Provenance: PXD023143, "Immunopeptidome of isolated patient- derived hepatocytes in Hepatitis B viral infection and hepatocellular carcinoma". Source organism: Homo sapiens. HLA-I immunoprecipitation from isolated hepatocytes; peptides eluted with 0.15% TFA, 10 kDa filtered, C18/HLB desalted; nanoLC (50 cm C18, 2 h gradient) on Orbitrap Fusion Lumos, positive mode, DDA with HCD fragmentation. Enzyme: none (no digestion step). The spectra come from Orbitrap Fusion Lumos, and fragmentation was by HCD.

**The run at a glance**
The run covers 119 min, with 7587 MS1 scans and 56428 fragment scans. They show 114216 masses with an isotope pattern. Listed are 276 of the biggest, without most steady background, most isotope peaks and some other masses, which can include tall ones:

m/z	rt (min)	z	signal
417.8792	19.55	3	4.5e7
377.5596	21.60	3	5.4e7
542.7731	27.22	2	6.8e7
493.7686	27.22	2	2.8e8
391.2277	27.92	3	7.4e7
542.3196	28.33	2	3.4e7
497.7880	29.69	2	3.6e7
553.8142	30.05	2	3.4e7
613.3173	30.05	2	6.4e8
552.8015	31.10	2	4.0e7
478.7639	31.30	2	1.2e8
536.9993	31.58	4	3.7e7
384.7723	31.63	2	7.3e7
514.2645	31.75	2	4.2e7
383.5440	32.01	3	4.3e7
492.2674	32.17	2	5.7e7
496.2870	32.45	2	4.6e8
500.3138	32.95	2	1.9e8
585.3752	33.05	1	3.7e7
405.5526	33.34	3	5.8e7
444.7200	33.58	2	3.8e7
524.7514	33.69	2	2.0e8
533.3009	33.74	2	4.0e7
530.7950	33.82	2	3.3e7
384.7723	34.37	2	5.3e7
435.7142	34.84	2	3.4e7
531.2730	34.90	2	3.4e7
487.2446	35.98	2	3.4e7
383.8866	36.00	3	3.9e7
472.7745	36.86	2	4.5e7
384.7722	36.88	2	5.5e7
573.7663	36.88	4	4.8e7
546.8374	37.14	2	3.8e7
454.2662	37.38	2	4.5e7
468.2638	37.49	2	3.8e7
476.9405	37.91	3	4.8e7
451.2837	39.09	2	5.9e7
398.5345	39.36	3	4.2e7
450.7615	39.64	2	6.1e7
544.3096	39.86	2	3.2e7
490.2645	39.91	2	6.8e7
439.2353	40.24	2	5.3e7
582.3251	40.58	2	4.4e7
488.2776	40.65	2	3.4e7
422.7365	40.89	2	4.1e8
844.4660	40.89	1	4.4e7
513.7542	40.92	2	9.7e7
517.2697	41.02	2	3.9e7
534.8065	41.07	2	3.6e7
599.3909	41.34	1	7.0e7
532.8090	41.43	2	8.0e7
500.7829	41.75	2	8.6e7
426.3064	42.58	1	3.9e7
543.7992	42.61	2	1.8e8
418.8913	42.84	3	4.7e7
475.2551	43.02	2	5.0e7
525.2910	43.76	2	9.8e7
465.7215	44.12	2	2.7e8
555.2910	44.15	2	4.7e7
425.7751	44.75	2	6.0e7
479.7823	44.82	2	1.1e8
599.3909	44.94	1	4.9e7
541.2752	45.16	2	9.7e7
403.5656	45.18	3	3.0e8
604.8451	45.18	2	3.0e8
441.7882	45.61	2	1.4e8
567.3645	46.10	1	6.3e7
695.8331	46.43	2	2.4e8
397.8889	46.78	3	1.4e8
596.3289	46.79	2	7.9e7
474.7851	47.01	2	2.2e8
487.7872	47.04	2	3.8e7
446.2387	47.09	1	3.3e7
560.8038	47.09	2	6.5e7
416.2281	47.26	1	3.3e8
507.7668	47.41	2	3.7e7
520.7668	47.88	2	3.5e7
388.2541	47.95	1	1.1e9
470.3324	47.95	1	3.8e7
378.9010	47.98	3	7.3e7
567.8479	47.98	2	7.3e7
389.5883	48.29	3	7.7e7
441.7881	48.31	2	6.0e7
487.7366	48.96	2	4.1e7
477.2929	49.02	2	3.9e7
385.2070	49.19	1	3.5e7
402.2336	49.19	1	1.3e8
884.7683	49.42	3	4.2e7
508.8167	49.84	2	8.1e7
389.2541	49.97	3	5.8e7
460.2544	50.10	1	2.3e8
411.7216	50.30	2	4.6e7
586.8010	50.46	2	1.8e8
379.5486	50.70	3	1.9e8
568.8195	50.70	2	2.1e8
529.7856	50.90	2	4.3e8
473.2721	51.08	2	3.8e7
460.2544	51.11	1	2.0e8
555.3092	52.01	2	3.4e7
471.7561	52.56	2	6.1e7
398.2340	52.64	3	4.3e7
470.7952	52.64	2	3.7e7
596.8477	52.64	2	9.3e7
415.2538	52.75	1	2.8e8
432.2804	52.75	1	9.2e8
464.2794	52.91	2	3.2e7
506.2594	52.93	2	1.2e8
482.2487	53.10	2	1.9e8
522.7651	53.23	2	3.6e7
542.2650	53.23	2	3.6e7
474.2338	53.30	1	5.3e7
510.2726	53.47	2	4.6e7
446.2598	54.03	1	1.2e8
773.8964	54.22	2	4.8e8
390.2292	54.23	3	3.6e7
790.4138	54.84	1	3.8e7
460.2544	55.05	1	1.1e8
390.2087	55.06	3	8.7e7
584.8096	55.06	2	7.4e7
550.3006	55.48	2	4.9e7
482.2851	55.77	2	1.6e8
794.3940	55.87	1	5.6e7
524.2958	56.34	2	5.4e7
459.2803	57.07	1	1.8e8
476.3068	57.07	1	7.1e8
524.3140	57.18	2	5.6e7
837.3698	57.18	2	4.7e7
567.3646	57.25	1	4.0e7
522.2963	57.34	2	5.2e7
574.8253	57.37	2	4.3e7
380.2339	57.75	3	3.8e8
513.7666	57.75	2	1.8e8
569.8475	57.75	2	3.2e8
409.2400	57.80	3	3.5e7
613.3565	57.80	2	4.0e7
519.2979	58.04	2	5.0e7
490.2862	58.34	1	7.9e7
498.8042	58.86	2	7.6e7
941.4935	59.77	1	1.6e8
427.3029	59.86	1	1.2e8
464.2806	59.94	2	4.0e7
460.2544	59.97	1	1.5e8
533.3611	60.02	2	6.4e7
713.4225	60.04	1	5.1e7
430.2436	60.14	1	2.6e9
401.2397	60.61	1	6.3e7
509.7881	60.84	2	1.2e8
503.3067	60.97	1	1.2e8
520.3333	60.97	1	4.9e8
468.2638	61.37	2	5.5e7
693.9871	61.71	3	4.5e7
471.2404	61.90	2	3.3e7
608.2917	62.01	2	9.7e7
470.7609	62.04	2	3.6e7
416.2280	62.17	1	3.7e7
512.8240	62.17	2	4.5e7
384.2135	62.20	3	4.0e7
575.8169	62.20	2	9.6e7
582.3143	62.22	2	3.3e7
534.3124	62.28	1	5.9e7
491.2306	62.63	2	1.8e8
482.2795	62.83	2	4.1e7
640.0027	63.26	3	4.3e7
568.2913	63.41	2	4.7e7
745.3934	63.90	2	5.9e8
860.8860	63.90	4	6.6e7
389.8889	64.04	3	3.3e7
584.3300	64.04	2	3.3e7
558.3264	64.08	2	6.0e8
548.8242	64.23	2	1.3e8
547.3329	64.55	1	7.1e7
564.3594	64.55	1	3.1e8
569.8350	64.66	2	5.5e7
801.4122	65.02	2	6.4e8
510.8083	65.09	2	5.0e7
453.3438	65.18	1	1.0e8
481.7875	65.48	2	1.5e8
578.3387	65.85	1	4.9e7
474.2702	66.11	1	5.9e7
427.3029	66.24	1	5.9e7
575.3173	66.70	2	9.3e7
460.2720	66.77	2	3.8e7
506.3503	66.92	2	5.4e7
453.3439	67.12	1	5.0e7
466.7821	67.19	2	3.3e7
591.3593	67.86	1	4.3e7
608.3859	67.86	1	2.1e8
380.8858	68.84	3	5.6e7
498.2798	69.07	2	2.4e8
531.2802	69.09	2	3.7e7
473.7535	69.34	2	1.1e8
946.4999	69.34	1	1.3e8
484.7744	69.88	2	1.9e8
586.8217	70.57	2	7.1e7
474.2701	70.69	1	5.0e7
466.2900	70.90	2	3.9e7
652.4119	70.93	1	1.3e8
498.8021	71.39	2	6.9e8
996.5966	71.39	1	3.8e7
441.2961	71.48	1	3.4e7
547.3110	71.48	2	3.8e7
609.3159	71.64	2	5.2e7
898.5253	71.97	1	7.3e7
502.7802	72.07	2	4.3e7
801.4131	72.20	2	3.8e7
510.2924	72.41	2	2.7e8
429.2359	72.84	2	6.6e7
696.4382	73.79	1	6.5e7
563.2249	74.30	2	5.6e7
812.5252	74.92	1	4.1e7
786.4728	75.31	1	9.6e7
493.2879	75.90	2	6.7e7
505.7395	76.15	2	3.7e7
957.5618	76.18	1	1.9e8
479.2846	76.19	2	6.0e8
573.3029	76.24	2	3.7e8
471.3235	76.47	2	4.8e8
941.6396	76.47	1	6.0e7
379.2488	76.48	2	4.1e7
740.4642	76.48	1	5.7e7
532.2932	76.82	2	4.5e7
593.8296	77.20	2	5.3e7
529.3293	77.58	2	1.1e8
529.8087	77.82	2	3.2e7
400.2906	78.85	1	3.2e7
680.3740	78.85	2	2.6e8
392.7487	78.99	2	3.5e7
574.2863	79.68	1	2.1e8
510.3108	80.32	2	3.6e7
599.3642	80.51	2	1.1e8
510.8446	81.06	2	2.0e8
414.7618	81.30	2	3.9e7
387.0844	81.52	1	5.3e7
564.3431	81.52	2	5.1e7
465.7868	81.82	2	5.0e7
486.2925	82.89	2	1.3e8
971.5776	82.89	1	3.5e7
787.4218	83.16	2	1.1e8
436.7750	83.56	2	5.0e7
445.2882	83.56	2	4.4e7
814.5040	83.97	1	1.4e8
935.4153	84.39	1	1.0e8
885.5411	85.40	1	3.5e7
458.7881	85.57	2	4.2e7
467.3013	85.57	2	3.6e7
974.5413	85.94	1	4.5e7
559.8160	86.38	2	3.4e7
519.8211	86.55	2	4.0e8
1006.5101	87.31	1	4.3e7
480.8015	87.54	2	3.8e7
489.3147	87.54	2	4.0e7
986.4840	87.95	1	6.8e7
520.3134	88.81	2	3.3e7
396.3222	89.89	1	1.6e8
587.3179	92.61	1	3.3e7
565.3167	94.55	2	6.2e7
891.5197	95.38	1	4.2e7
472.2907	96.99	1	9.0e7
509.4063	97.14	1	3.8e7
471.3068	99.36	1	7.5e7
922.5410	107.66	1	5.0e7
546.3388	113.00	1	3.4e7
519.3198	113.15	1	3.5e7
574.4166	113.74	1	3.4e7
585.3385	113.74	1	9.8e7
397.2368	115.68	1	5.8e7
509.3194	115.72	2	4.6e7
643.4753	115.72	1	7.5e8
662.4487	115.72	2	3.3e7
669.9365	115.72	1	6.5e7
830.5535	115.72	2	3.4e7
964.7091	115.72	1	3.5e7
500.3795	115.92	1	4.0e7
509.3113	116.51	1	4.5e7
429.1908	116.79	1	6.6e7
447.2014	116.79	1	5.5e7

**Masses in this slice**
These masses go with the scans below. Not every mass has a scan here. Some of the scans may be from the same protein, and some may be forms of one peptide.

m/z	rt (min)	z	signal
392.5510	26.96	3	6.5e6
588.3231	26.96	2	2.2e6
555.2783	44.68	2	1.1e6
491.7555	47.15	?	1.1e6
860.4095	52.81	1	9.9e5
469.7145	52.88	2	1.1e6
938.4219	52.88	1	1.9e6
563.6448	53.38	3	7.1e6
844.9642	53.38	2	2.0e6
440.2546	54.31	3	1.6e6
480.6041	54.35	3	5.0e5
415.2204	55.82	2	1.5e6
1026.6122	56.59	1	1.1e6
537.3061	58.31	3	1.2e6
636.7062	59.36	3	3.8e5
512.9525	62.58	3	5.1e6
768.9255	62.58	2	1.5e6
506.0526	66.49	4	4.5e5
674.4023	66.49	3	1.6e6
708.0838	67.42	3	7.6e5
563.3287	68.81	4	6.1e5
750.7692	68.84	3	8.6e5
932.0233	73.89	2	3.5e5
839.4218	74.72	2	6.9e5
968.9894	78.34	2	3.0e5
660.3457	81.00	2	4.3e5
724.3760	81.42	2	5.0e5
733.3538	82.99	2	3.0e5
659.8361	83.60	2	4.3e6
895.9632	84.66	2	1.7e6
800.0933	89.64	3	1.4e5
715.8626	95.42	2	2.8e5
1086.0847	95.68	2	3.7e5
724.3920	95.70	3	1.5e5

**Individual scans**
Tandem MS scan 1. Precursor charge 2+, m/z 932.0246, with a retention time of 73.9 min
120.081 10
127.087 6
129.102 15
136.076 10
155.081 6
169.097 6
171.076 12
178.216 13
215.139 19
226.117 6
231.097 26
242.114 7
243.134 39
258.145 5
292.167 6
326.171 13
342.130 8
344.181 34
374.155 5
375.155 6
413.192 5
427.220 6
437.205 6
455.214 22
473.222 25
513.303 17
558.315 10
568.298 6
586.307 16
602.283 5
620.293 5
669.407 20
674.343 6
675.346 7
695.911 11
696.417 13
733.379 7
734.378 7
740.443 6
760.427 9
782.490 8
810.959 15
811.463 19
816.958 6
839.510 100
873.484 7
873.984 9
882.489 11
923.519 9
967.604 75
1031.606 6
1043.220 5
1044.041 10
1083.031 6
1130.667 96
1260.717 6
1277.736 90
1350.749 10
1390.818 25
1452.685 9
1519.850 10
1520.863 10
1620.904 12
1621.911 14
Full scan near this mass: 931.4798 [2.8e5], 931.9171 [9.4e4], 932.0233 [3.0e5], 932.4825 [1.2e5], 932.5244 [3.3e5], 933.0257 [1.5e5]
Sequence: LETELFYKGIRPAINV
Certainty: 99%
Annotated peaks: 120.08 immonium F, 136.08 immonium Y, 169.10 int. PA, 215.14 a2, 231.10 int. ET, 243.13 b2, 292.17 int. YK, 326.17 b3-H2O, 344.18 b3, 455.21 b4-H2O, 473.22 b4, 513.30 y5, 558.32 a5, 568.30 b5-H2O, 586.31 b5, 669.41 y6, 695.91 y12²⁺, 696.42 y12²⁺ iso1, 733.38 b6, 760.43 y13²⁺, 782.49 y7, 810.96 y14²⁺, 811.46 y14²⁺ iso1, 839.51 y8, 873.48 b15²⁺, 873.98 b15²⁺ iso1, 923.52 parent-NH3²⁺, 967.60 y9, 1130.67 y10, 1260.72 y11-NH3, 1277.74 y11, 1350.75 b11, 1390.82 y12, 1519.85 y13, 1520.86 y13 iso1, 1620.90 y14, 1621.91 y14 iso1

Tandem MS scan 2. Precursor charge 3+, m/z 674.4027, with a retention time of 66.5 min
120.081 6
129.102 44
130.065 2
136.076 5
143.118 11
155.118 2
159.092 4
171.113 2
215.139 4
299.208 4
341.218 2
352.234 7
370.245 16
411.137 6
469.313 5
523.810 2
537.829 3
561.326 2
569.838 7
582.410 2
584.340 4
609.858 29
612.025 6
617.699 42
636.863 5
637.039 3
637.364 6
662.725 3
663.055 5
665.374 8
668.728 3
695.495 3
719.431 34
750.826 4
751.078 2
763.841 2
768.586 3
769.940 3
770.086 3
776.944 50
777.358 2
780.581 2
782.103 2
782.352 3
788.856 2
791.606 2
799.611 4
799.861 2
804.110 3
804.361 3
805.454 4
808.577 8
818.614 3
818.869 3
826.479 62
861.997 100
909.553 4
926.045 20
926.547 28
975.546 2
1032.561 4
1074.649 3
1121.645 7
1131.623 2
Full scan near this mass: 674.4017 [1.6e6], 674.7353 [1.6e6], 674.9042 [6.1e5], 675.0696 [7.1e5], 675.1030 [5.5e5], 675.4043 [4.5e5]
Sequence: GIKAVDSLVPIGRGQRELI
Certainty: 90%
Annotated peaks: 143.12 a2, 171.11 b2, 299.21 b3, 352.23 b4-H2O, 370.25 b4, 469.31 b5, 561.33 y10-NH3²⁺, 569.84 y10²⁺, 584.34 b6, 617.70 y17³⁺, 668.73 parent-NH3³⁺, 719.43 y13²⁺, 776.94 y14²⁺, 826.48 y15²⁺, 862.00 y16²⁺, 926.05 y17²⁺, 926.55 y17²⁺ iso1, 1121.65 y10-NH3

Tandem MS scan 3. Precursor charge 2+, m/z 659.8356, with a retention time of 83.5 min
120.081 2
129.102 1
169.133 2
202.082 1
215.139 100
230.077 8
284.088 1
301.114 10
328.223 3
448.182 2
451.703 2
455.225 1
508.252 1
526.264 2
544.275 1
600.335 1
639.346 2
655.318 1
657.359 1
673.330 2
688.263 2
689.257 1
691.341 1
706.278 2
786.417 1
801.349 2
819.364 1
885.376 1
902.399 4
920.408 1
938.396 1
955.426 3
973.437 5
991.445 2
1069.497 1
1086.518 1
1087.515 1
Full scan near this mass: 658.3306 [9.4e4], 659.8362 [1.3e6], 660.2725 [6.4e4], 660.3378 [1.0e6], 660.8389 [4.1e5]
Sequence: NDAFGGGSLTALPV
Certainty: 99%
Annotated peaks: 120.08 immonium F, 202.08 a2, 215.14 y2, 230.08 b2, 284.09 b3-NH3, 301.11 b3, 328.22 y3, 448.18 b4, 688.26 b8-H2O, 689.26 b8-NH3, 706.28 b8, 801.35 b9-H2O, 819.36 b9, 902.40 b10-H2O, 920.41 b10, 973.44 b11-H2O, 991.45 b11, 1086.52 b12-H2O, 1087.52 b12-H2O iso1

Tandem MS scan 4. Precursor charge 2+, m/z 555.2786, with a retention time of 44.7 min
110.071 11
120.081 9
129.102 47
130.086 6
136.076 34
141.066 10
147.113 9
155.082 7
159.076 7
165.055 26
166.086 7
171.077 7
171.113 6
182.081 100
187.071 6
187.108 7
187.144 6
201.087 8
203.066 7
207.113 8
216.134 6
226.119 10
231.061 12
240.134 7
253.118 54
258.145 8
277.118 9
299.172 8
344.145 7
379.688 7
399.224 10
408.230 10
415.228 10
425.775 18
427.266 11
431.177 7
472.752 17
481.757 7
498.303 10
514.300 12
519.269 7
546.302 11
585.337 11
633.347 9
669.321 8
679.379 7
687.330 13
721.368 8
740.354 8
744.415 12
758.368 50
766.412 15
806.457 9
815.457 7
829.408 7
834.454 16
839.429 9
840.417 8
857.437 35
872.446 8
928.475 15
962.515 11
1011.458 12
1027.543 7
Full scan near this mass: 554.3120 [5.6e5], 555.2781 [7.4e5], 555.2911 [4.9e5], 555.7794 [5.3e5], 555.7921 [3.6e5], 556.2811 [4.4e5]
Sequence: DDLSKQAVAY
Certainty: 99%
Annotated peaks: 136.08 immonium Y, 171.11 int. AV, 182.08 y1, 203.07 a2, 216.13 int. SK, 231.06 b2, 253.12 y2, 299.17 int. QAV, 344.15 b3, 379.69 b7²⁺, 415.23 int. SKQA, 427.27 int. KQAV, 431.18 b4, 669.32 b6-H2O, 679.38 y6, 687.33 b6, 740.35 b7-H2O, 758.37 b7, 766.41 y7, 839.43 b8-H2O, 840.42 b8-NH3, 857.44 b8, 928.48 b9

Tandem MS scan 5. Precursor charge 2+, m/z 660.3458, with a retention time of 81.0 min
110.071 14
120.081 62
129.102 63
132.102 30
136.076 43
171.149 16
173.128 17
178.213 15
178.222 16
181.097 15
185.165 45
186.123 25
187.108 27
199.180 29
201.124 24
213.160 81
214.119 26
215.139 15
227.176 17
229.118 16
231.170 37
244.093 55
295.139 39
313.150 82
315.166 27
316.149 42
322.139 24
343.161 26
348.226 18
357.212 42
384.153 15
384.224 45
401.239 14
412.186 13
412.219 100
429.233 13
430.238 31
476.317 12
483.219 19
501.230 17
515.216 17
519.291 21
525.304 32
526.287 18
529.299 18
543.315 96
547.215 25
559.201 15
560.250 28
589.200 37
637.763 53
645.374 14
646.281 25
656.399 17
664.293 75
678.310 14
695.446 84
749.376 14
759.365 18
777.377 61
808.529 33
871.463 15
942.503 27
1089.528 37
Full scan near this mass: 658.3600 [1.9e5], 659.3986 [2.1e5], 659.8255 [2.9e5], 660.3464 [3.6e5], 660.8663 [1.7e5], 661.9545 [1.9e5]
Sequence: AGDVSAYIPTNVI
Certainty: 99%
Annotated peaks: 132.10 y1, 136.08 immonium Y, 213.16 y2-H2O, 231.17 y2, 244.09 b3, 295.14 int. PTN-H2O, 313.15 int. PTN, 315.17 a4, 322.14 int. SAY, 343.16 b4, 412.19 b5-H2O, 412.22 int. PTNV, 429.23 y4-NH3, 483.22 b6-H2O, 501.23 b6, 525.30 y5-H2O, 526.29 y5-NH3, 543.32 y5, 646.28 b7-H2O, 656.40 y6, 664.29 b7, 759.37 b8-H2O, 777.38 b8, 1089.53 b11

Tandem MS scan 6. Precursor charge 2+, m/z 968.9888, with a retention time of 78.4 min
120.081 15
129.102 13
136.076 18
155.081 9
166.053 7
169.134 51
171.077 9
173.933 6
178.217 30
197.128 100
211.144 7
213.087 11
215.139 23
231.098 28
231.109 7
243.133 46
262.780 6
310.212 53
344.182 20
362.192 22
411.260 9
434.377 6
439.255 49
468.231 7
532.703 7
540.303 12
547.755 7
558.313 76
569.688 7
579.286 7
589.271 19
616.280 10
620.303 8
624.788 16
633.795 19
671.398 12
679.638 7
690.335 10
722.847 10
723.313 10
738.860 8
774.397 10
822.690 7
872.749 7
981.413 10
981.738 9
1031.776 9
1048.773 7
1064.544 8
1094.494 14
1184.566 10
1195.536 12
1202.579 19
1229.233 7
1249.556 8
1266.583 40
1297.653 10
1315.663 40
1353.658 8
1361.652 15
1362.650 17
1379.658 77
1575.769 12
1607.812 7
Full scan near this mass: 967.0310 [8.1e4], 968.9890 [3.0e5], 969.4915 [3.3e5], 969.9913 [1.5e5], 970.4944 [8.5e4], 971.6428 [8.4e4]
Sequence: KM(ox)NDAFGGGSLTALPVIET
Certainty: 90%
Annotated peaks: 120.08 immonium F, 169.13 int. PV-CO, 197.13 int. PV, 211.14 int. LP, 215.14 int. LT, 231.10 y2-H2O, 243.13 int. IE, 310.21 int. LPV, 344.18 y3-H2O, 362.19 y3, 439.26 int. PVIE, 540.30 y5-H2O, 547.76 b11²⁺, 558.31 y5, 589.27 b12-H2O²⁺, 624.79 b13-H2O²⁺, 633.80 b13²⁺, 671.40 y6, 690.34 b14²⁺, 723.31 b6, 738.86 b15²⁺, 981.41 b10, 1094.49 b11, 1195.54 b12, 1202.58 b13-CH4SO, 1249.56 b13-NH3, 1266.58 b13, 1315.66 b14-CH4SO, 1361.65 b14-H2O, 1362.65 b14-NH3, 1379.66 b14, 1575.77 b16

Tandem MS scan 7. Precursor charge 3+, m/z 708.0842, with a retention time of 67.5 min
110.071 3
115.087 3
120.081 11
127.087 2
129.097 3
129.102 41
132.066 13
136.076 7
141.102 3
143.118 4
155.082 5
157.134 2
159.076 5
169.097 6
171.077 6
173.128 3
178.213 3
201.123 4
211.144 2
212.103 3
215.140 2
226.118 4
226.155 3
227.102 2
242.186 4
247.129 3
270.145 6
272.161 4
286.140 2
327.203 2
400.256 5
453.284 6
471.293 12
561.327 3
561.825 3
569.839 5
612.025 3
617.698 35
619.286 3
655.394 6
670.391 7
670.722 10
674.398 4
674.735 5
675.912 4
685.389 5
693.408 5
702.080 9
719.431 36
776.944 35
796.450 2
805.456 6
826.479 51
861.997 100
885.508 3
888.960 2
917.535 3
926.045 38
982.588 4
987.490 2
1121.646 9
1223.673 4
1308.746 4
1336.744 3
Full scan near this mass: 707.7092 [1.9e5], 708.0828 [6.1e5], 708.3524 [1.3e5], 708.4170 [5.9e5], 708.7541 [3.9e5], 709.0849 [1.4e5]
Against scan 2, the neutral mass is about 101.04 Da heavier. Shared peaks include that scan's y10²⁺, y13²⁺, y14²⁺, y15²⁺, y16²⁺, y17²⁺ and y17³⁺. Moved by the same mass: scan 2's b2 to 272.16 (b3 here), b3 to 400.26 (b4 here), b4 to 471.29 (b5 here), b6 to 685.39 (b7 here).
Sequence: TGIKAVDSLVPIGRGQRELI
Certainty: 90%
Annotated peaks: 159.08 b2, 173.13 int. SL-CO, 201.12 int. SL, 211.14 int. PI, 242.19 int. IK, 272.16 b3, 286.14 int. AVD, 400.26 b4, 453.28 b5-H2O, 471.29 b5, 561.33 y10-NH3²⁺, 561.83 y10-NH3²⁺ iso1, 569.84 y10²⁺, 617.70 y17³⁺, 655.39 y18³⁺, 674.40 y19³⁺, 674.74 y19³⁺ iso1, 675.91 y12²⁺, 685.39 b7, 702.08 parent-H2O³⁺, 719.43 y13²⁺, 776.94 y14²⁺, 826.48 y15²⁺, 862.00 y16²⁺, 885.51 b9, 917.54 y17-NH3²⁺, 926.05 y17²⁺, 982.59 y18²⁺, 1121.65 y10-NH3

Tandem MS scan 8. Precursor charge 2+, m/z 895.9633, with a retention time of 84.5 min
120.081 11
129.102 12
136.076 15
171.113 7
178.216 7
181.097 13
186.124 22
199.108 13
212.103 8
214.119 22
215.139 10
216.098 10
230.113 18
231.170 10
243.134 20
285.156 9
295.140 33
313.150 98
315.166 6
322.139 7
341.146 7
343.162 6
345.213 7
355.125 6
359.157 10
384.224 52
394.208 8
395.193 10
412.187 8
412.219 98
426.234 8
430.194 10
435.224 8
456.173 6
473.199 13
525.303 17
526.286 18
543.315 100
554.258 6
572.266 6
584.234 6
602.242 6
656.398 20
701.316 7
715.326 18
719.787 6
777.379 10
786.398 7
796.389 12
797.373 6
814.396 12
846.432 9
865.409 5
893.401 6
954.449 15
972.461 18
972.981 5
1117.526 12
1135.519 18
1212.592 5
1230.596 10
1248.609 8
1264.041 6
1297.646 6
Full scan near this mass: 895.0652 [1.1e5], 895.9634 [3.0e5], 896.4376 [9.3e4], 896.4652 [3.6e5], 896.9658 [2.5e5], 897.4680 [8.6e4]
Relative to scan 5, the neutral mass is about 471.23 Da heavier. The peaks in common include scan 5's y2, y5 and y6. Moved by the same mass: that scan's b3 to 715.33 (b7 here), b4 to 814.40 (b8 here), b6 to 972.46 (b10 here), b7 to 1135.52 (b11 here), b8 to 1248.61 (b12 here).
Sequence: IETQAGDVSAYIPTNVI
Certainty: 99%
Annotated peaks: 136.08 immonium Y, 215.14 a2, 231.17 y2, 243.13 b2, 295.14 int. PTN-H2O, 313.15 int. PTN, 315.17 int. TNV, 322.14 int. SAY, 341.15 int. ETQ-H2O, 343.16 int. AGDV, 345.21 y3, 359.16 int. ETQ, 412.22 int. PTNV, 426.23 int. IPTN, 430.19 int. ETQA, 435.22 int. SAYI, 525.30 y5-H2O, 526.29 y5-NH3, 543.32 y5, 656.40 y6, 715.33 b7, 786.40 a8, 796.39 b8-H2O, 797.37 b8-NH3, 814.40 b8, 954.45 b10-H2O, 972.46 b10, 1117.53 b11-H2O, 1135.52 b11, 1230.60 b12-H2O, 1248.61 b12

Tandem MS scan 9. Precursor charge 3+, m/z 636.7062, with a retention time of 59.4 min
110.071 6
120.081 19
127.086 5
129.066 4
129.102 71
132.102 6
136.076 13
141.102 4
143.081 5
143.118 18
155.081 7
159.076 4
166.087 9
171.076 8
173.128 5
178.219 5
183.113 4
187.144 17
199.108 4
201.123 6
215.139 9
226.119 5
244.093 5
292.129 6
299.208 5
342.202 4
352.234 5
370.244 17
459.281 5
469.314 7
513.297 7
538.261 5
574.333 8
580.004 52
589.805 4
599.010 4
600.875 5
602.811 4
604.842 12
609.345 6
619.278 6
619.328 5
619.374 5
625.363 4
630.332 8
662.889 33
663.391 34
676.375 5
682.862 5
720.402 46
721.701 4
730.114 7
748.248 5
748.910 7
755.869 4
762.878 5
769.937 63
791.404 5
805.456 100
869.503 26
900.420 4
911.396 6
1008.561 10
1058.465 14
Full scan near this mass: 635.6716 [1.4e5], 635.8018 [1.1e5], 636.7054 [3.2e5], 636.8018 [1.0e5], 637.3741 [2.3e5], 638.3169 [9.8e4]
Against scan 2, this peptide measures about 113.09 Da lighter. Recurring here: scan 2's b3, b4 and b5. Moved by the same mass, divided by the ion's charge: scan 2's y10²⁺ to 513.30 (y9²⁺ here), y13²⁺ to 662.89 (y12²⁺ here), y14²⁺ to 720.40 (y13²⁺ here), y15²⁺ to 769.94 (y14²⁺ here), y16²⁺ to 805.46 (y15²⁺ here).
Sequence: GIKAVDSLVPIGRGQREL
Certainty: 90%
Annotated peaks: 132.10 y1, 141.10 b3-H2O²⁺, 143.12 a2, 173.13 int. SL-CO, 183.11 int. SL-H2O, 201.12 int. SL, 299.21 b3, 352.23 b4-H2O, 370.24 b4, 469.31 b5, 513.30 y9²⁺, 580.00 y16³⁺, 609.35 int. PIGRGQ, 619.37 y11²⁺, 662.89 y12²⁺, 663.39 y12²⁺ iso1, 720.40 y13²⁺, 769.94 y14²⁺, 805.46 y15²⁺, 869.50 y16²⁺, 1008.56 y9-NH3

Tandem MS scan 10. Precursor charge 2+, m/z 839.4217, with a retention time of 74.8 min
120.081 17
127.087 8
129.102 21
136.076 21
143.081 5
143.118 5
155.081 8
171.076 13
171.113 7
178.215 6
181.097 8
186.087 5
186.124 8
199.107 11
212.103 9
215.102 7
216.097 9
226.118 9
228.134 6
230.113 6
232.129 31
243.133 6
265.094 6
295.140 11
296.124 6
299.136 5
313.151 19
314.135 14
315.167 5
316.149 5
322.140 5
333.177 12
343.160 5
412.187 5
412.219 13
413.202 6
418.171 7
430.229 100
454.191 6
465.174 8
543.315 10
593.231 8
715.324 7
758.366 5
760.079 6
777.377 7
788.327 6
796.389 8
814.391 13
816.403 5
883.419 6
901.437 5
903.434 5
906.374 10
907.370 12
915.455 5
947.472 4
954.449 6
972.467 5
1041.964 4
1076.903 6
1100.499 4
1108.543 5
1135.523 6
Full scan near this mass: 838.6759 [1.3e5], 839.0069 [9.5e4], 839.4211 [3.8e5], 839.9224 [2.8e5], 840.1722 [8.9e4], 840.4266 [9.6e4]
Against scan 8, the neutral mass is about 113.08 Da lighter. Recurring here: scan 8's b2, b7, b8, b10 and b11. Shifted by that mass: that scan's y3 to 232.13 (y2 here), y5 to 430.23 (y4 here), y6 to 543.32 (y5 here).
Sequence: IETQAGDVSAYIPTNV
Certainty: 99%
Annotated peaks: 136.08 immonium Y, 171.11 int. PT-CO, 181.10 int. PT-H2O, 199.11 int. PT, 212.10 int. TQ-H2O, 215.10 y2-NH3, 216.10 int. TN, 230.11 int. TQ, 232.13 y2, 243.13 b2, 295.14 int. PTN-H2O, 313.15 int. PTN, 315.17 y3-H2O, 316.15 y3-NH3, 322.14 int. SAY, 333.18 y3, 343.16 int. AGDV, 412.22 y4-H2O, 413.20 y4-NH3, 430.23 y4, 543.32 y5, 715.32 b7, 796.39 b8-H2O, 814.39 b8, 883.42 b9-H2O, 901.44 b9, 954.45 b10-H2O, 972.47 b10, 1135.52 b11

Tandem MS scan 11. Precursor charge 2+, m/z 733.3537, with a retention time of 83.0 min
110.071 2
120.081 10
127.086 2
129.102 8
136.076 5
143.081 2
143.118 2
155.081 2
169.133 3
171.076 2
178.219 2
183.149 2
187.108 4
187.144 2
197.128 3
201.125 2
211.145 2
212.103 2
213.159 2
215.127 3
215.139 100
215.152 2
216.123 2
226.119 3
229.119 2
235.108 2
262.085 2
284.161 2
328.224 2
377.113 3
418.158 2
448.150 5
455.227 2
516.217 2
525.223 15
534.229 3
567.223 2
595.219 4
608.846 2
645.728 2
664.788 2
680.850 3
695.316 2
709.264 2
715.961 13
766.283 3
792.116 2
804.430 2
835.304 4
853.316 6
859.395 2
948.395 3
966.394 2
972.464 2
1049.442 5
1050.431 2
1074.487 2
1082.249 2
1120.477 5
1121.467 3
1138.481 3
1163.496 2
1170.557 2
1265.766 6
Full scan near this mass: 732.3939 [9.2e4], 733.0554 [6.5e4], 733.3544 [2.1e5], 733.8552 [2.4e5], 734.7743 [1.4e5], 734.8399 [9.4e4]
Against scan 3, this peptide measures about 147.04 Da heavier. Shared peaks include scan 3's y2 and y3. Moved by the same mass: scan 3's b2 to 377.11 (b3 here), b3 to 448.15 (b4 here), b4 to 595.22 (b5 here), b8 to 853.32 (b9 here), b9 to 966.39 (b10 here).
Sequence: M(ox)NDAFGGGSLTALPV
Certainty: 99%
Annotated peaks: 120.08 immonium F, 183.15 int. LP-CO, 197.13 y2-H2O, 201.13 int. SL, 211.15 int. LP, 215.14 y2, 262.09 b2, 328.22 y3, 377.11 b3, 448.15 b4, 567.22 a5, 595.22 b5, 709.26 b7, 766.28 b8, 835.30 b9-H2O, 853.32 b9, 948.40 b10-H2O, 966.39 b10, 1049.44 b11-H2O, 1050.43 b11-NH3, 1074.49 b12-CH4SO, 1120.48 b12-H2O, 1121.47 b12-NH3, 1138.48 b12

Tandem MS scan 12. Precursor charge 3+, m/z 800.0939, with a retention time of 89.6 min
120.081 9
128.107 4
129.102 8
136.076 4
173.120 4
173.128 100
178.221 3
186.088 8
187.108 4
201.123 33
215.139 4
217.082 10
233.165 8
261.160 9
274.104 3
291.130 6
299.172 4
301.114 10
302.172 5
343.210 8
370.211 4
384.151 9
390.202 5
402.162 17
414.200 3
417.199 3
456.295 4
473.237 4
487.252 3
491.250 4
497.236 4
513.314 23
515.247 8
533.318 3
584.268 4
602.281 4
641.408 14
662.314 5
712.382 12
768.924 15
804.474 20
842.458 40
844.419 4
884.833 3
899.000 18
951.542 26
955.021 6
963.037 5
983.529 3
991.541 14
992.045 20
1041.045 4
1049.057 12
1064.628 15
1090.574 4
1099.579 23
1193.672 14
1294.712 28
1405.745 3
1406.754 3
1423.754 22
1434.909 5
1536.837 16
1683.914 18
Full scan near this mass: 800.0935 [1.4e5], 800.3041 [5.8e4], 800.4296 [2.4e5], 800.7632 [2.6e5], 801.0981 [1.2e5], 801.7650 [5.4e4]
Sequence: SITDGQIFLETELFYKGIRPA
Certainty: 99%
Annotated peaks: 120.08 immonium F, 136.08 immonium Y, 173.13 a2, 186.09 int. GQ, 187.11 y2, 201.12 b2, 215.14 int. IT, 217.08 int. TD, 233.17 int. IF-CO, 261.16 int. IF, 274.10 int. TDG, 299.17 int. GQI, 301.11 int. DGQ, 302.17 b3, 343.21 y3, 390.20 int. FLE, 402.16 int. TDGQ, 414.20 int. DGQI, 417.20 b4, 456.30 y4, 491.25 int. FLET, 513.31 y5, 584.27 b6-H2O, 602.28 b6, 641.41 y6, 712.38 y12²⁺, 768.92 y13²⁺, 804.47 y7, 842.46 y14²⁺, 844.42 b8-H2O, 899.00 y15²⁺, 951.54 y8, 963.04 y16²⁺, 991.54 y17²⁺, 992.05 y17²⁺ iso1, 1049.06 y18²⁺, 1064.63 y9, 1090.57 y19-H2O²⁺, 1099.58 y19²⁺, 1193.67 y10, 1294.71 y11, 1405.75 y12-H2O, 1406.75 y12-H2O iso1, 1423.75 y12, 1536.84 y13, 1683.91 y14

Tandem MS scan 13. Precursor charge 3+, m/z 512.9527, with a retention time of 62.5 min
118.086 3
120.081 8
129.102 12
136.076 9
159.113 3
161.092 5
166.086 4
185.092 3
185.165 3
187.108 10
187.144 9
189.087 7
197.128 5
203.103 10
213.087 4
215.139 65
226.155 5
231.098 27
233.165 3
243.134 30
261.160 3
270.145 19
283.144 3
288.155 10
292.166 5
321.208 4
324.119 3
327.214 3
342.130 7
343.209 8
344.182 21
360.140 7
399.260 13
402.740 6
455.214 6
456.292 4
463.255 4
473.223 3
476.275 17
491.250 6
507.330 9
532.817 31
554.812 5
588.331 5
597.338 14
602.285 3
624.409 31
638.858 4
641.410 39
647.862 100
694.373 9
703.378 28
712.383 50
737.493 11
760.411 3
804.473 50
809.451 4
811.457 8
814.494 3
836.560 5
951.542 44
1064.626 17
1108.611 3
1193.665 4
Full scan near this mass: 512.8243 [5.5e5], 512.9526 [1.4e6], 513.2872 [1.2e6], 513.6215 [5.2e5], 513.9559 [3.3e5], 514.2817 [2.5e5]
Against scan 1, this peptide measures about 326.20 Da lighter. Recurring here: that scan's b2, b3 and b4. Moved by the same mass: that scan's y5 to 187.11 (y2 here), y6 to 343.21 (y3 here), y7 to 456.29 (y4 here), y9 to 641.41 (y6 here), y10 to 804.47 (y7 here).
Sequence: LETELFYKGIRPA
Certainty: 99%
Annotated peaks: 120.08 immonium F, 136.08 immonium Y, 187.11 y2, 203.10 int. ET-CO, 213.09 int. ET-H2O, 215.14 a2, 231.10 int. ET, 233.17 int. LF-CO, 243.13 b2, 261.16 int. LF, 292.17 int. YK, 321.21 y6²⁺, 327.21 int. GIR, 342.13 int. ETE-H2O, 343.21 y3, 344.18 b3, 360.14 int. ETE, 402.74 y7²⁺, 455.21 b4-H2O, 456.29 y4, 473.22 b4, 476.28 y8²⁺, 491.25 int. TELF, 532.82 y9²⁺, 588.33 y10-H2O²⁺, 597.34 y10²⁺, 638.86 y11-H2O²⁺, 641.41 y6, 647.86 y11²⁺, 703.38 y12-H2O²⁺, 712.38 y12²⁺, 804.47 y7, 951.54 y8, 1064.63 y9, 1193.67 y10
Probably co-isolated: TSVLPKPALV, 2+, precursor 512.82. Ions: 118.09 y1, 189.09 b2, 288.16 b3, 399.26 y4, 624.41 y6, 737.49 y7, 836.56 y8

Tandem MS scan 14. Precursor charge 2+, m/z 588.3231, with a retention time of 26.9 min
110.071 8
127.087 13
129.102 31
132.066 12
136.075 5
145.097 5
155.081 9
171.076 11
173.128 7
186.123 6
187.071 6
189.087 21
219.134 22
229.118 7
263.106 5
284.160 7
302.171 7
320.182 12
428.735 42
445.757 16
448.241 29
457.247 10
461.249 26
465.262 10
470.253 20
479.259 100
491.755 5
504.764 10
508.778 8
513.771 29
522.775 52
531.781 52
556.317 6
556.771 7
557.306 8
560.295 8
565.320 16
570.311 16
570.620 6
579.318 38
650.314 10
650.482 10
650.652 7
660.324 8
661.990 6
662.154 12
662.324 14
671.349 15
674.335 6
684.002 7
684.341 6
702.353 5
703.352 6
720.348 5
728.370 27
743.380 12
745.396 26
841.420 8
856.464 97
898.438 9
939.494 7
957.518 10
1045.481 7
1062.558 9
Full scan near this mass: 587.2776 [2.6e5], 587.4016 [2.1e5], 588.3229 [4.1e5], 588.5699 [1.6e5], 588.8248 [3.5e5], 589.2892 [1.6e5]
Sequence: IGDRQTGKTSI
Certainty: 99%
Annotated peaks: 171.08 int. TS-H2O, 186.12 int. GK, 189.09 int. TS, 219.13 y2, 302.17 y3-H2O, 320.18 y3, 428.74 b8²⁺, 445.76 y8²⁺, 470.25 b9-H2O²⁺, 479.26 b9²⁺, 513.77 b10-H2O²⁺, 522.78 b10²⁺, 531.78 y10²⁺, 579.32 parent-H2O²⁺, 671.35 b6, 728.37 b7, 856.46 b8, 939.49 b9-H2O, 957.52 b9, 1062.56 y10

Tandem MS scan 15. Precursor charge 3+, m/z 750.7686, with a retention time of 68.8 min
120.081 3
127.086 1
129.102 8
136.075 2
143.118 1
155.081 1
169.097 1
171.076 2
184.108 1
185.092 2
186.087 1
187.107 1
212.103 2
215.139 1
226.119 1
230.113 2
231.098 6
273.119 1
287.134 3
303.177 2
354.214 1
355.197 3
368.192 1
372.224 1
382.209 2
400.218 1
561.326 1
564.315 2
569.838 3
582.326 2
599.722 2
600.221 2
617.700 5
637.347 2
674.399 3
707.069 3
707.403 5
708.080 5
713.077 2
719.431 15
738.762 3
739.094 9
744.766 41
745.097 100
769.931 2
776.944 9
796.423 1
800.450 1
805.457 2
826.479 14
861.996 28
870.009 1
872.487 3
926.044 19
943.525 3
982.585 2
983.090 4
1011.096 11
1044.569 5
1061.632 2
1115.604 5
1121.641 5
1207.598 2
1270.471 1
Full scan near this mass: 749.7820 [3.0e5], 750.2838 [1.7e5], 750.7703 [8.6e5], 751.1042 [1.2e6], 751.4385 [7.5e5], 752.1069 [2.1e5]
Against scan 7, the neutral mass is about 128.05 Da heavier. Shared peaks include that scan's y10²⁺, y13²⁺, y14²⁺, y15²⁺, y16²⁺, y17²⁺, y18²⁺ and y19³⁺. Moved by the same mass: scan 7's b2 to 287.13 (b3 here), b3 to 400.22 (b4 here).
Sequence: QTGIKAVDSLVPIGRGQRELI
Certainty: 90%
Annotated peaks: 186.09 int. GQ, 212.10 b2-H2O, 230.11 b2, 287.13 b3, 372.22 a4, 382.21 b4-H2O, 400.22 b4, 561.33 y10-NH3²⁺, 569.84 y10²⁺, 582.33 b6-NH3, 674.40 y19³⁺, 708.08 y20³⁺, 719.43 y13²⁺, 744.77 parent-H2O³⁺, 745.10 parent-NH3³⁺, 776.94 y14²⁺, 796.42 b8-NH3, 826.48 y15²⁺, 862.00 y16²⁺, 926.04 y17²⁺, 982.59 y18²⁺, 983.09 y18²⁺ iso1, 1011.10 y19²⁺, 1121.64 y10-NH3

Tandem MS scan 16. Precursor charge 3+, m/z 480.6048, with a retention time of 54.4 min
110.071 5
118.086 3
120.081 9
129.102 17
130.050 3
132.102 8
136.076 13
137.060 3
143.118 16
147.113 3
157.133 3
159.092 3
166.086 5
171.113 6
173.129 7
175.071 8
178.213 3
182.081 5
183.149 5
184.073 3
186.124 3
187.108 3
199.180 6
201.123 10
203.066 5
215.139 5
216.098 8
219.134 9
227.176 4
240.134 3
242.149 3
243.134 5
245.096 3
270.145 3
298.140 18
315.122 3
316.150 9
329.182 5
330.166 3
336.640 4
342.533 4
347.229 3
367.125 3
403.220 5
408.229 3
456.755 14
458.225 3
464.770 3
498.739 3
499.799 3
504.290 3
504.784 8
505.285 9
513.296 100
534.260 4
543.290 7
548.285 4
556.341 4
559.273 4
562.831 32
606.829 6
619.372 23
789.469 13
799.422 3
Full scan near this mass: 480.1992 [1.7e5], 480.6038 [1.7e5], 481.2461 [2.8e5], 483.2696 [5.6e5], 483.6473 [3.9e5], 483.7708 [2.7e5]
Relative to scan 9, this peptide measures about 468.30 Da lighter. The peaks in common include scan 9's y1, y9²⁺ and y11²⁺.
Sequence: DSLVPIGRGQREL
Certainty: 99%
Annotated peaks: 132.10 y1, 143.12 int. IG-CO, 171.11 int. IG, 173.13 int. SL-CO, 175.07 a2, 201.12 int. SL, 203.07 b2, 243.13 y2-H2O, 298.14 b3-H2O, 316.15 b3, 408.23 y7²⁺, 464.77 y8²⁺, 504.29 y9-H2O²⁺, 504.78 y9-NH3²⁺, 505.29 y9-NH3²⁺ iso1, 513.30 y9²⁺, 562.83 y10²⁺, 619.37 y11²⁺

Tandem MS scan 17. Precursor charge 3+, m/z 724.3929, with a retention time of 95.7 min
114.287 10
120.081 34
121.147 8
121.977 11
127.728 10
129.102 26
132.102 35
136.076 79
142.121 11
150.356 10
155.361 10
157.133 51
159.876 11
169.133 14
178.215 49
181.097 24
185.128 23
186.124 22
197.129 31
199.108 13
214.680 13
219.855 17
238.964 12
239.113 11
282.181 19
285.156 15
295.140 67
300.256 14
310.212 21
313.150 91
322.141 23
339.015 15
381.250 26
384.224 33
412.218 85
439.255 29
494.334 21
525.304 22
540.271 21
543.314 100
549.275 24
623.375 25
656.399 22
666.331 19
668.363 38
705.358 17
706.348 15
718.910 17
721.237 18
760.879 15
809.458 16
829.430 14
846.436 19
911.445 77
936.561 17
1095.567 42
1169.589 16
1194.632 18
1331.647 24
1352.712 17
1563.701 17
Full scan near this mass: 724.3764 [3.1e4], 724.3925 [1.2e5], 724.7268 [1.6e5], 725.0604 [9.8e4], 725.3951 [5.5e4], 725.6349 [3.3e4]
Against scan 8, the neutral mass is about 380.24 Da heavier. The peaks in common include scan 8's y5 and y6. Shifted by that mass: that scan's b2 to 623.38 (b6 here), b7 to 1095.57 (b11 here), b8 to 1194.63 (b12 here), b10 to 1352.71 (b14 here).
Sequence: ALPVIETQAGDVSAYIPTNVI
Certainty: 99%
Annotated peaks: 132.10 y1, 136.08 immonium Y, 157.13 a2, 185.13 b2, 282.18 b3, 295.14 int. PTN-H2O, 310.21 int. LPV, 313.15 int. PTN, 322.14 int. SAY, 381.25 b4, 412.22 int. PTNV, 439.26 int. PVIE, 494.33 b5, 525.30 y5-H2O, 543.31 y5, 623.38 b6, 656.40 y6, 668.36 int. PVIETQ, 1095.57 b11, 1194.63 b12, 1352.71 b14

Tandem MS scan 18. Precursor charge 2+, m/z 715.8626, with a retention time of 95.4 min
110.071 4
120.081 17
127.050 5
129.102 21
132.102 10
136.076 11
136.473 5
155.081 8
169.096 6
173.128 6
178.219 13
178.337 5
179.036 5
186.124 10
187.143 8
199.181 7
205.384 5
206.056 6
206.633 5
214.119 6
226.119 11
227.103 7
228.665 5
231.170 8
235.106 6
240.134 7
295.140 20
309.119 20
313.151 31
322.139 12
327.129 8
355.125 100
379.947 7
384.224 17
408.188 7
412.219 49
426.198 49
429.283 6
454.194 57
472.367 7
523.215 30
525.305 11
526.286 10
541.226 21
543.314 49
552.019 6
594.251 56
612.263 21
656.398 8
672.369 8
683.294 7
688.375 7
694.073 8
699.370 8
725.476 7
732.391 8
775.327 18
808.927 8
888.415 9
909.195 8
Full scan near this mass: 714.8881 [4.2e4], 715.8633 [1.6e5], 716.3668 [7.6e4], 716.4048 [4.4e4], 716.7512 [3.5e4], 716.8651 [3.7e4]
Against scan 5, this peptide measures about 111.03 Da heavier. Recurring here: scan 5's y1, y2, y5 and y6. Shifted by that mass: scan 5's b3 to 355.13 (b4 here), b4 to 454.19 (b5 here), b6 to 612.26 (b7 here), b7 to 775.33 (b8 here), b8 to 888.42 (b9 here).
Sequence: (pyro)-QAGDVSAYIPTNVI
Certainty: 99%
Annotated peaks: 132.10 y1, 136.08 immonium Y, 155.08 a2, 186.12 int. NV-CO, 214.12 int. NV, 231.17 y2, 235.11 int. AY, 295.14 int. PTN-H2O, 313.15 int. PTN, 322.14 int. SAY, 327.13 a4, 355.13 b4, 412.22 int. PTNV, 426.20 a5, 454.19 b5, 523.22 b6-H2O, 525.31 y5-H2O, 526.29 y5-NH3, 541.23 b6, 543.31 y5, 594.25 b7-H2O, 612.26 b7, 656.40 y6, 775.33 b8, 888.42 b9

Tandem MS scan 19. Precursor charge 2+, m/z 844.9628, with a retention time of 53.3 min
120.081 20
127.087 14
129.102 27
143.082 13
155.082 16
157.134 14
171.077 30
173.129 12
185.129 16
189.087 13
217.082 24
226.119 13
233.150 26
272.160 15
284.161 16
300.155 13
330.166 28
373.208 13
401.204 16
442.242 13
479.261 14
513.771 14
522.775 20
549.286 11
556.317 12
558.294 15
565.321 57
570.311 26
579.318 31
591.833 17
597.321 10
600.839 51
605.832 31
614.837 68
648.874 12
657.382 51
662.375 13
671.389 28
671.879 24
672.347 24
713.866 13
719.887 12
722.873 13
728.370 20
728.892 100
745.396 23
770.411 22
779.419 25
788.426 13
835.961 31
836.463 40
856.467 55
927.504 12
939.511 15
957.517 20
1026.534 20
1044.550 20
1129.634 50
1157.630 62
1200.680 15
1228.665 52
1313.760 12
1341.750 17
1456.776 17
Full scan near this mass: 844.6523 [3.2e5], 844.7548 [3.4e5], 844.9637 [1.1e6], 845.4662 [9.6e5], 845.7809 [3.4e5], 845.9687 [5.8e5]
Compared with scan 14, the neutral mass is about 513.28 Da heavier. Shared peaks include scan 14's b7, b8, b9, b9²⁺ and b10²⁺. Moved by the same mass, divided by the ion's charge: that scan's y10²⁺ to 788.43 (y15²⁺ here).
Sequence: IGDRQTGKTSIAIDTI
Certainty: 99%
Annotated peaks: 157.13 int. IA-CO, 171.08 int. TS-H2O, 185.13 int. IA, 189.09 int. TS, 217.08 int. DT, 233.15 y2, 272.16 int. SIA, 300.16 int. AID, 330.17 y3-H2O, 373.21 int. TSIA, 401.20 int. AIDT, 442.24 b4, 479.26 b9²⁺, 513.77 b10-H2O²⁺, 522.78 b10²⁺, 570.31 b11-H2O²⁺, 579.32 b11²⁺, 605.83 b12-H2O²⁺, 614.84 b12²⁺, 662.38 b13-H2O²⁺, 719.89 b14-H2O²⁺, 728.37 b7, 728.89 b14²⁺, 770.41 b15-H2O²⁺, 779.42 b15²⁺, 788.43 y15²⁺, 835.96 parent-H2O²⁺, 836.46 parent-H2O²⁺ iso1, 856.47 b8, 939.51 b9-H2O, 957.52 b9, 1026.53 b10-H2O, 1044.55 b10, 1129.63 a11, 1157.63 b11, 1228.67 b12, 1313.76 a13, 1341.75 b13, 1456.78 b14

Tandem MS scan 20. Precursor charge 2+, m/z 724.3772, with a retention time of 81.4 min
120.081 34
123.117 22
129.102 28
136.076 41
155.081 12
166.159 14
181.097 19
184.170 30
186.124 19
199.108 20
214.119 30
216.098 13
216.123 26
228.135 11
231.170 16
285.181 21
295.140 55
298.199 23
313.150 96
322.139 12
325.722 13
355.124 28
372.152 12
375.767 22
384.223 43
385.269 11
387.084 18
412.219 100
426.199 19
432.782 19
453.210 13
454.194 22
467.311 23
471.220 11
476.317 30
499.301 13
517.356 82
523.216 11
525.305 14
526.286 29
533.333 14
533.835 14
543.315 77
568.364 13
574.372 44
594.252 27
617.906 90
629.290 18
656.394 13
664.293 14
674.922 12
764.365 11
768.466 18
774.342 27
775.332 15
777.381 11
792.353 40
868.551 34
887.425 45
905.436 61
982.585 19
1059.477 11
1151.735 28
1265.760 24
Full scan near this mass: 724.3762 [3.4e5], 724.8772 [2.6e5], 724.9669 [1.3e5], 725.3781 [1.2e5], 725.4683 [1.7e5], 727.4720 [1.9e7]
Compared with scan 18, this peptide measures about 17.03 Da heavier. The peaks in common include scan 18's y2, y5 and y6. Shifted by that mass: that scan's b4 to 372.15, b5 to 471.22, b7 to 629.29, b8 to 792.35, b9 to 905.44.
Sequence: QAGDVSAYIPTNVI
Certainty: 90%
Annotated peaks: 136.08 immonium Y, 231.17 y2, 295.14 int. PTN-H2O, 313.15 int. PTN, 322.14 int. SAY, 355.12 b4-NH3, 372.15 b4, 412.22 int. PTNV, 453.21 b5-H2O, 454.19 b5-NH3, 471.22 b5, 525.31 y5-H2O, 526.29 y5-NH3, 543.32 y5, 629.29 b7, 656.39 y6, 774.34 b8-H2O, 775.33 b8-NH3, 792.35 b8, 887.43 b9-H2O, 905.44 b9

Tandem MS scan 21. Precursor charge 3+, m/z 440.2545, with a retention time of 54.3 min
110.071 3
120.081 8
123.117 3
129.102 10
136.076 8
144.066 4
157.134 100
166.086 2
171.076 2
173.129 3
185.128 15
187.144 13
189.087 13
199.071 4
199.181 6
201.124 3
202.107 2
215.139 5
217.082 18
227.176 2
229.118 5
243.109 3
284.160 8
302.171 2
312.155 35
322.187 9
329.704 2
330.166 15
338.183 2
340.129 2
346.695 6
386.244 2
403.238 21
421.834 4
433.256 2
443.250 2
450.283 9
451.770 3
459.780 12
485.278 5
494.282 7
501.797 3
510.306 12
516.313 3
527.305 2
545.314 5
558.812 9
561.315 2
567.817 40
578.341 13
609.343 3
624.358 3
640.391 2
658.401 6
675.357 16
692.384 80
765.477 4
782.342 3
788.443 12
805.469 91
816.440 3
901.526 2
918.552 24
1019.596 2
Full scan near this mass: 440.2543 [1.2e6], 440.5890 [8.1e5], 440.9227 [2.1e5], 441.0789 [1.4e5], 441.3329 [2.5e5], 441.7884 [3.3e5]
Sequence: AIDTIINQKRF
Certainty: 99%
Annotated peaks: 120.08 immonium F, 157.13 a2, 166.09 y1, 185.13 b2, 187.14 int. TI-CO, 189.09 int. DT-CO, 199.07 int. DT-H2O, 199.18 int. II-CO, 201.12 int. ID-CO, 215.14 int. TI, 217.08 int. DT, 227.18 int. II, 229.12 int. ID, 243.11 int. NQ, 312.16 int. IDT-H2O, 322.19 y2, 330.17 int. IDT, 338.18 y5-NH3²⁺, 346.70 y5²⁺, 403.24 y6²⁺, 433.26 y3-NH3, 443.25 int. IDTI, 450.28 y3, 459.78 y7²⁺, 510.31 y8²⁺, 527.31 int. NQKR, 558.81 y9-H2O²⁺, 561.32 y4-NH3, 567.82 y9²⁺, 578.34 y4, 624.36 y10²⁺, 675.36 y5-NH3, 692.38 y5, 788.44 y6-NH3, 805.47 y6, 901.53 y7-NH3, 918.55 y7, 1019.60 y8

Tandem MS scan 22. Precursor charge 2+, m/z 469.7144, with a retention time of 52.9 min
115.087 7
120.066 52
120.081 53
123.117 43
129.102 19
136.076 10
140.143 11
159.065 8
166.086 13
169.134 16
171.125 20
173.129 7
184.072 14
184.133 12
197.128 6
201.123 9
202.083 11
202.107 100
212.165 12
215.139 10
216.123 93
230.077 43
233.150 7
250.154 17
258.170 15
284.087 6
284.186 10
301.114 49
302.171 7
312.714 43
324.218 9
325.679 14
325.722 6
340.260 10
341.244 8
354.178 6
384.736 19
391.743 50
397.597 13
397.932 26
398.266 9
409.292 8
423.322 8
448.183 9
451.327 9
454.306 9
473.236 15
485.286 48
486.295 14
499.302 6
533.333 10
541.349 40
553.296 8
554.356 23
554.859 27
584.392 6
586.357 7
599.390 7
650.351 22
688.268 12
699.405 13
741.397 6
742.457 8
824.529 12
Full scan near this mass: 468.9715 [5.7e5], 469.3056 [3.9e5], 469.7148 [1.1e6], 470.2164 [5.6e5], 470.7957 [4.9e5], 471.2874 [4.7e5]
Against scan 3, this peptide measures about 380.24 Da lighter. Shared peaks include that scan's b2, b3 and b4.
Sequence: NDAFGGGSLT
Certainty: 99%
Annotated peaks: 120.07 y1, 120.08 immonium F, 202.08 a2, 215.14 y2-H2O, 230.08 b2, 233.15 y2, 284.09 b3-NH3, 301.11 b3, 302.17 y3-H2O, 448.18 b4, 473.24 y6-H2O, 688.27 b8-H2O

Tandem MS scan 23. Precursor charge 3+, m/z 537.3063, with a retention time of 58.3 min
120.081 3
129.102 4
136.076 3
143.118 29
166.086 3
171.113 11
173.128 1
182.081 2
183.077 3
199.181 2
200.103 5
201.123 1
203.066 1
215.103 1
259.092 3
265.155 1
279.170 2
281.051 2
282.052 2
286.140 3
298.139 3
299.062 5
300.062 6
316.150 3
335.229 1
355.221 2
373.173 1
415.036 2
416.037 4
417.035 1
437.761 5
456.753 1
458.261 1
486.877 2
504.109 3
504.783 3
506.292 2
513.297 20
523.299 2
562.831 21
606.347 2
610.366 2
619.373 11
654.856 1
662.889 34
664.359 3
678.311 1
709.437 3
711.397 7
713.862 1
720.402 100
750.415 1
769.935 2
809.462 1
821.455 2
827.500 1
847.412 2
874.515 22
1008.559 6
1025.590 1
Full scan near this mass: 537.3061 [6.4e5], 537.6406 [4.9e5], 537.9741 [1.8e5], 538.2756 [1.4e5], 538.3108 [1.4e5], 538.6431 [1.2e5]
Against scan 16, this peptide measures about 170.10 Da heavier. Recurring here: that scan's y9²⁺, y10²⁺ and y11²⁺. Shifted by that mass: that scan's b2 to 373.17 (b4 here).
Sequence: AVDSLVPIGRGQREL
Certainty: 90%
Annotated peaks: 143.12 a2, 171.11 b2, 173.13 int. SL-CO, 201.12 int. SL, 203.07 int. DS, 215.10 int. VD, 286.14 b3, 298.14 int. DSL-H2O, 316.15 int. DSL, 373.17 b4, 504.78 y9-NH3²⁺, 513.30 y9²⁺, 562.83 y10²⁺, 610.37 y11-H2O²⁺, 619.37 y11²⁺, 662.89 y12²⁺, 711.40 y13-H2O²⁺, 720.40 y13²⁺, 769.94 y14²⁺, 1008.56 y9-NH3, 1025.59 y9

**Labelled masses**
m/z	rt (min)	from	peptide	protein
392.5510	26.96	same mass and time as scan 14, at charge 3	IGDRQTGKTSI	ATP5F1A
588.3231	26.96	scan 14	IGDRQTGKTSI	ATP5F1A
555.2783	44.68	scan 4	DDLSKQAVAY	ATP5F1A
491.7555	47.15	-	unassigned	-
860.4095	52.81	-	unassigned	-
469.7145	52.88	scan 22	NDAFGGGSLT	ATP5F1A
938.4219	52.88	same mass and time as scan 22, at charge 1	NDAFGGGSLT	ATP5F1A
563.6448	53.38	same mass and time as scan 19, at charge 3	IGDRQTGKTSIAIDTI	ATP5F1A
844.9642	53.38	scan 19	IGDRQTGKTSIAIDTI	ATP5F1A
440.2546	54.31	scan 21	AIDTIINQKRF	ATP5F1A
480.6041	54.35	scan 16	DSLVPIGRGQREL	ATP5F1A
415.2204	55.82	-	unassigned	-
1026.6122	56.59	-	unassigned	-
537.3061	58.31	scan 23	AVDSLVPIGRGQREL	ATP5F1A
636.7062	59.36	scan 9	GIKAVDSLVPIGRGQREL	ATP5F1A
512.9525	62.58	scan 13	LETELFYKGIRPA	ATP5F1A
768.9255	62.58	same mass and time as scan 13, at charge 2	LETELFYKGIRPA	ATP5F1A
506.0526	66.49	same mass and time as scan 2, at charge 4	GIKAVDSLVPIGRGQRELI	ATP5F1A
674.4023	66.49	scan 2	GIKAVDSLVPIGRGQRELI	ATP5F1A
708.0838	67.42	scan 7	TGIKAVDSLVPIGRGQRELI	ATP5F1A
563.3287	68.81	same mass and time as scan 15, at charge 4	QTGIKAVDSLVPIGRGQRELI	ATP5F1A
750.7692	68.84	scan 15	QTGIKAVDSLVPIGRGQRELI	ATP5F1A
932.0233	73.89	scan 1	LETELFYKGIRPAINV	ATP5F1A
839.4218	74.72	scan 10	IETQAGDVSAYIPTNV	ATP5F1A
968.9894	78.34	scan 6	KM(ox)NDAFGGGSLTALPVIET	ATP5F1A
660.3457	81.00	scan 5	AGDVSAYIPTNVI	ATP5F1A
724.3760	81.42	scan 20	QAGDVSAYIPTNVI	ATP5F1A
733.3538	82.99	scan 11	M(ox)NDAFGGGSLTALPV	ATP5F1A
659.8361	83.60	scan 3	NDAFGGGSLTALPV	ATP5F1A
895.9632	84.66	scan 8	IETQAGDVSAYIPTNVI	ATP5F1A
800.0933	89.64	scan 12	SITDGQIFLETELFYKGIRPA	ATP5F1A
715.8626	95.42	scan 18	(pyro)-QAGDVSAYIPTNVI	ATP5F1A
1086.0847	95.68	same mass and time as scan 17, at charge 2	ALPVIETQAGDVSAYIPTNVI	ATP5F1A
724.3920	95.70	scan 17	ALPVIETQAGDVSAYIPTNVI	ATP5F1A

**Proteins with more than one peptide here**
- Scans 1, 2, 3, 4, 5, 6, 7, 8, 9, 10, 11, 12, 13, 14, 15, 16, 17, 18, 19, 20, 21, 22 and 23: 22 peptides of ATP synthase F(1) complex subunit alpha, mitochondrial (ATP5F1A, P25705). These scans cover residues 190-232, 312-321 and 354-410 of its 553 residues.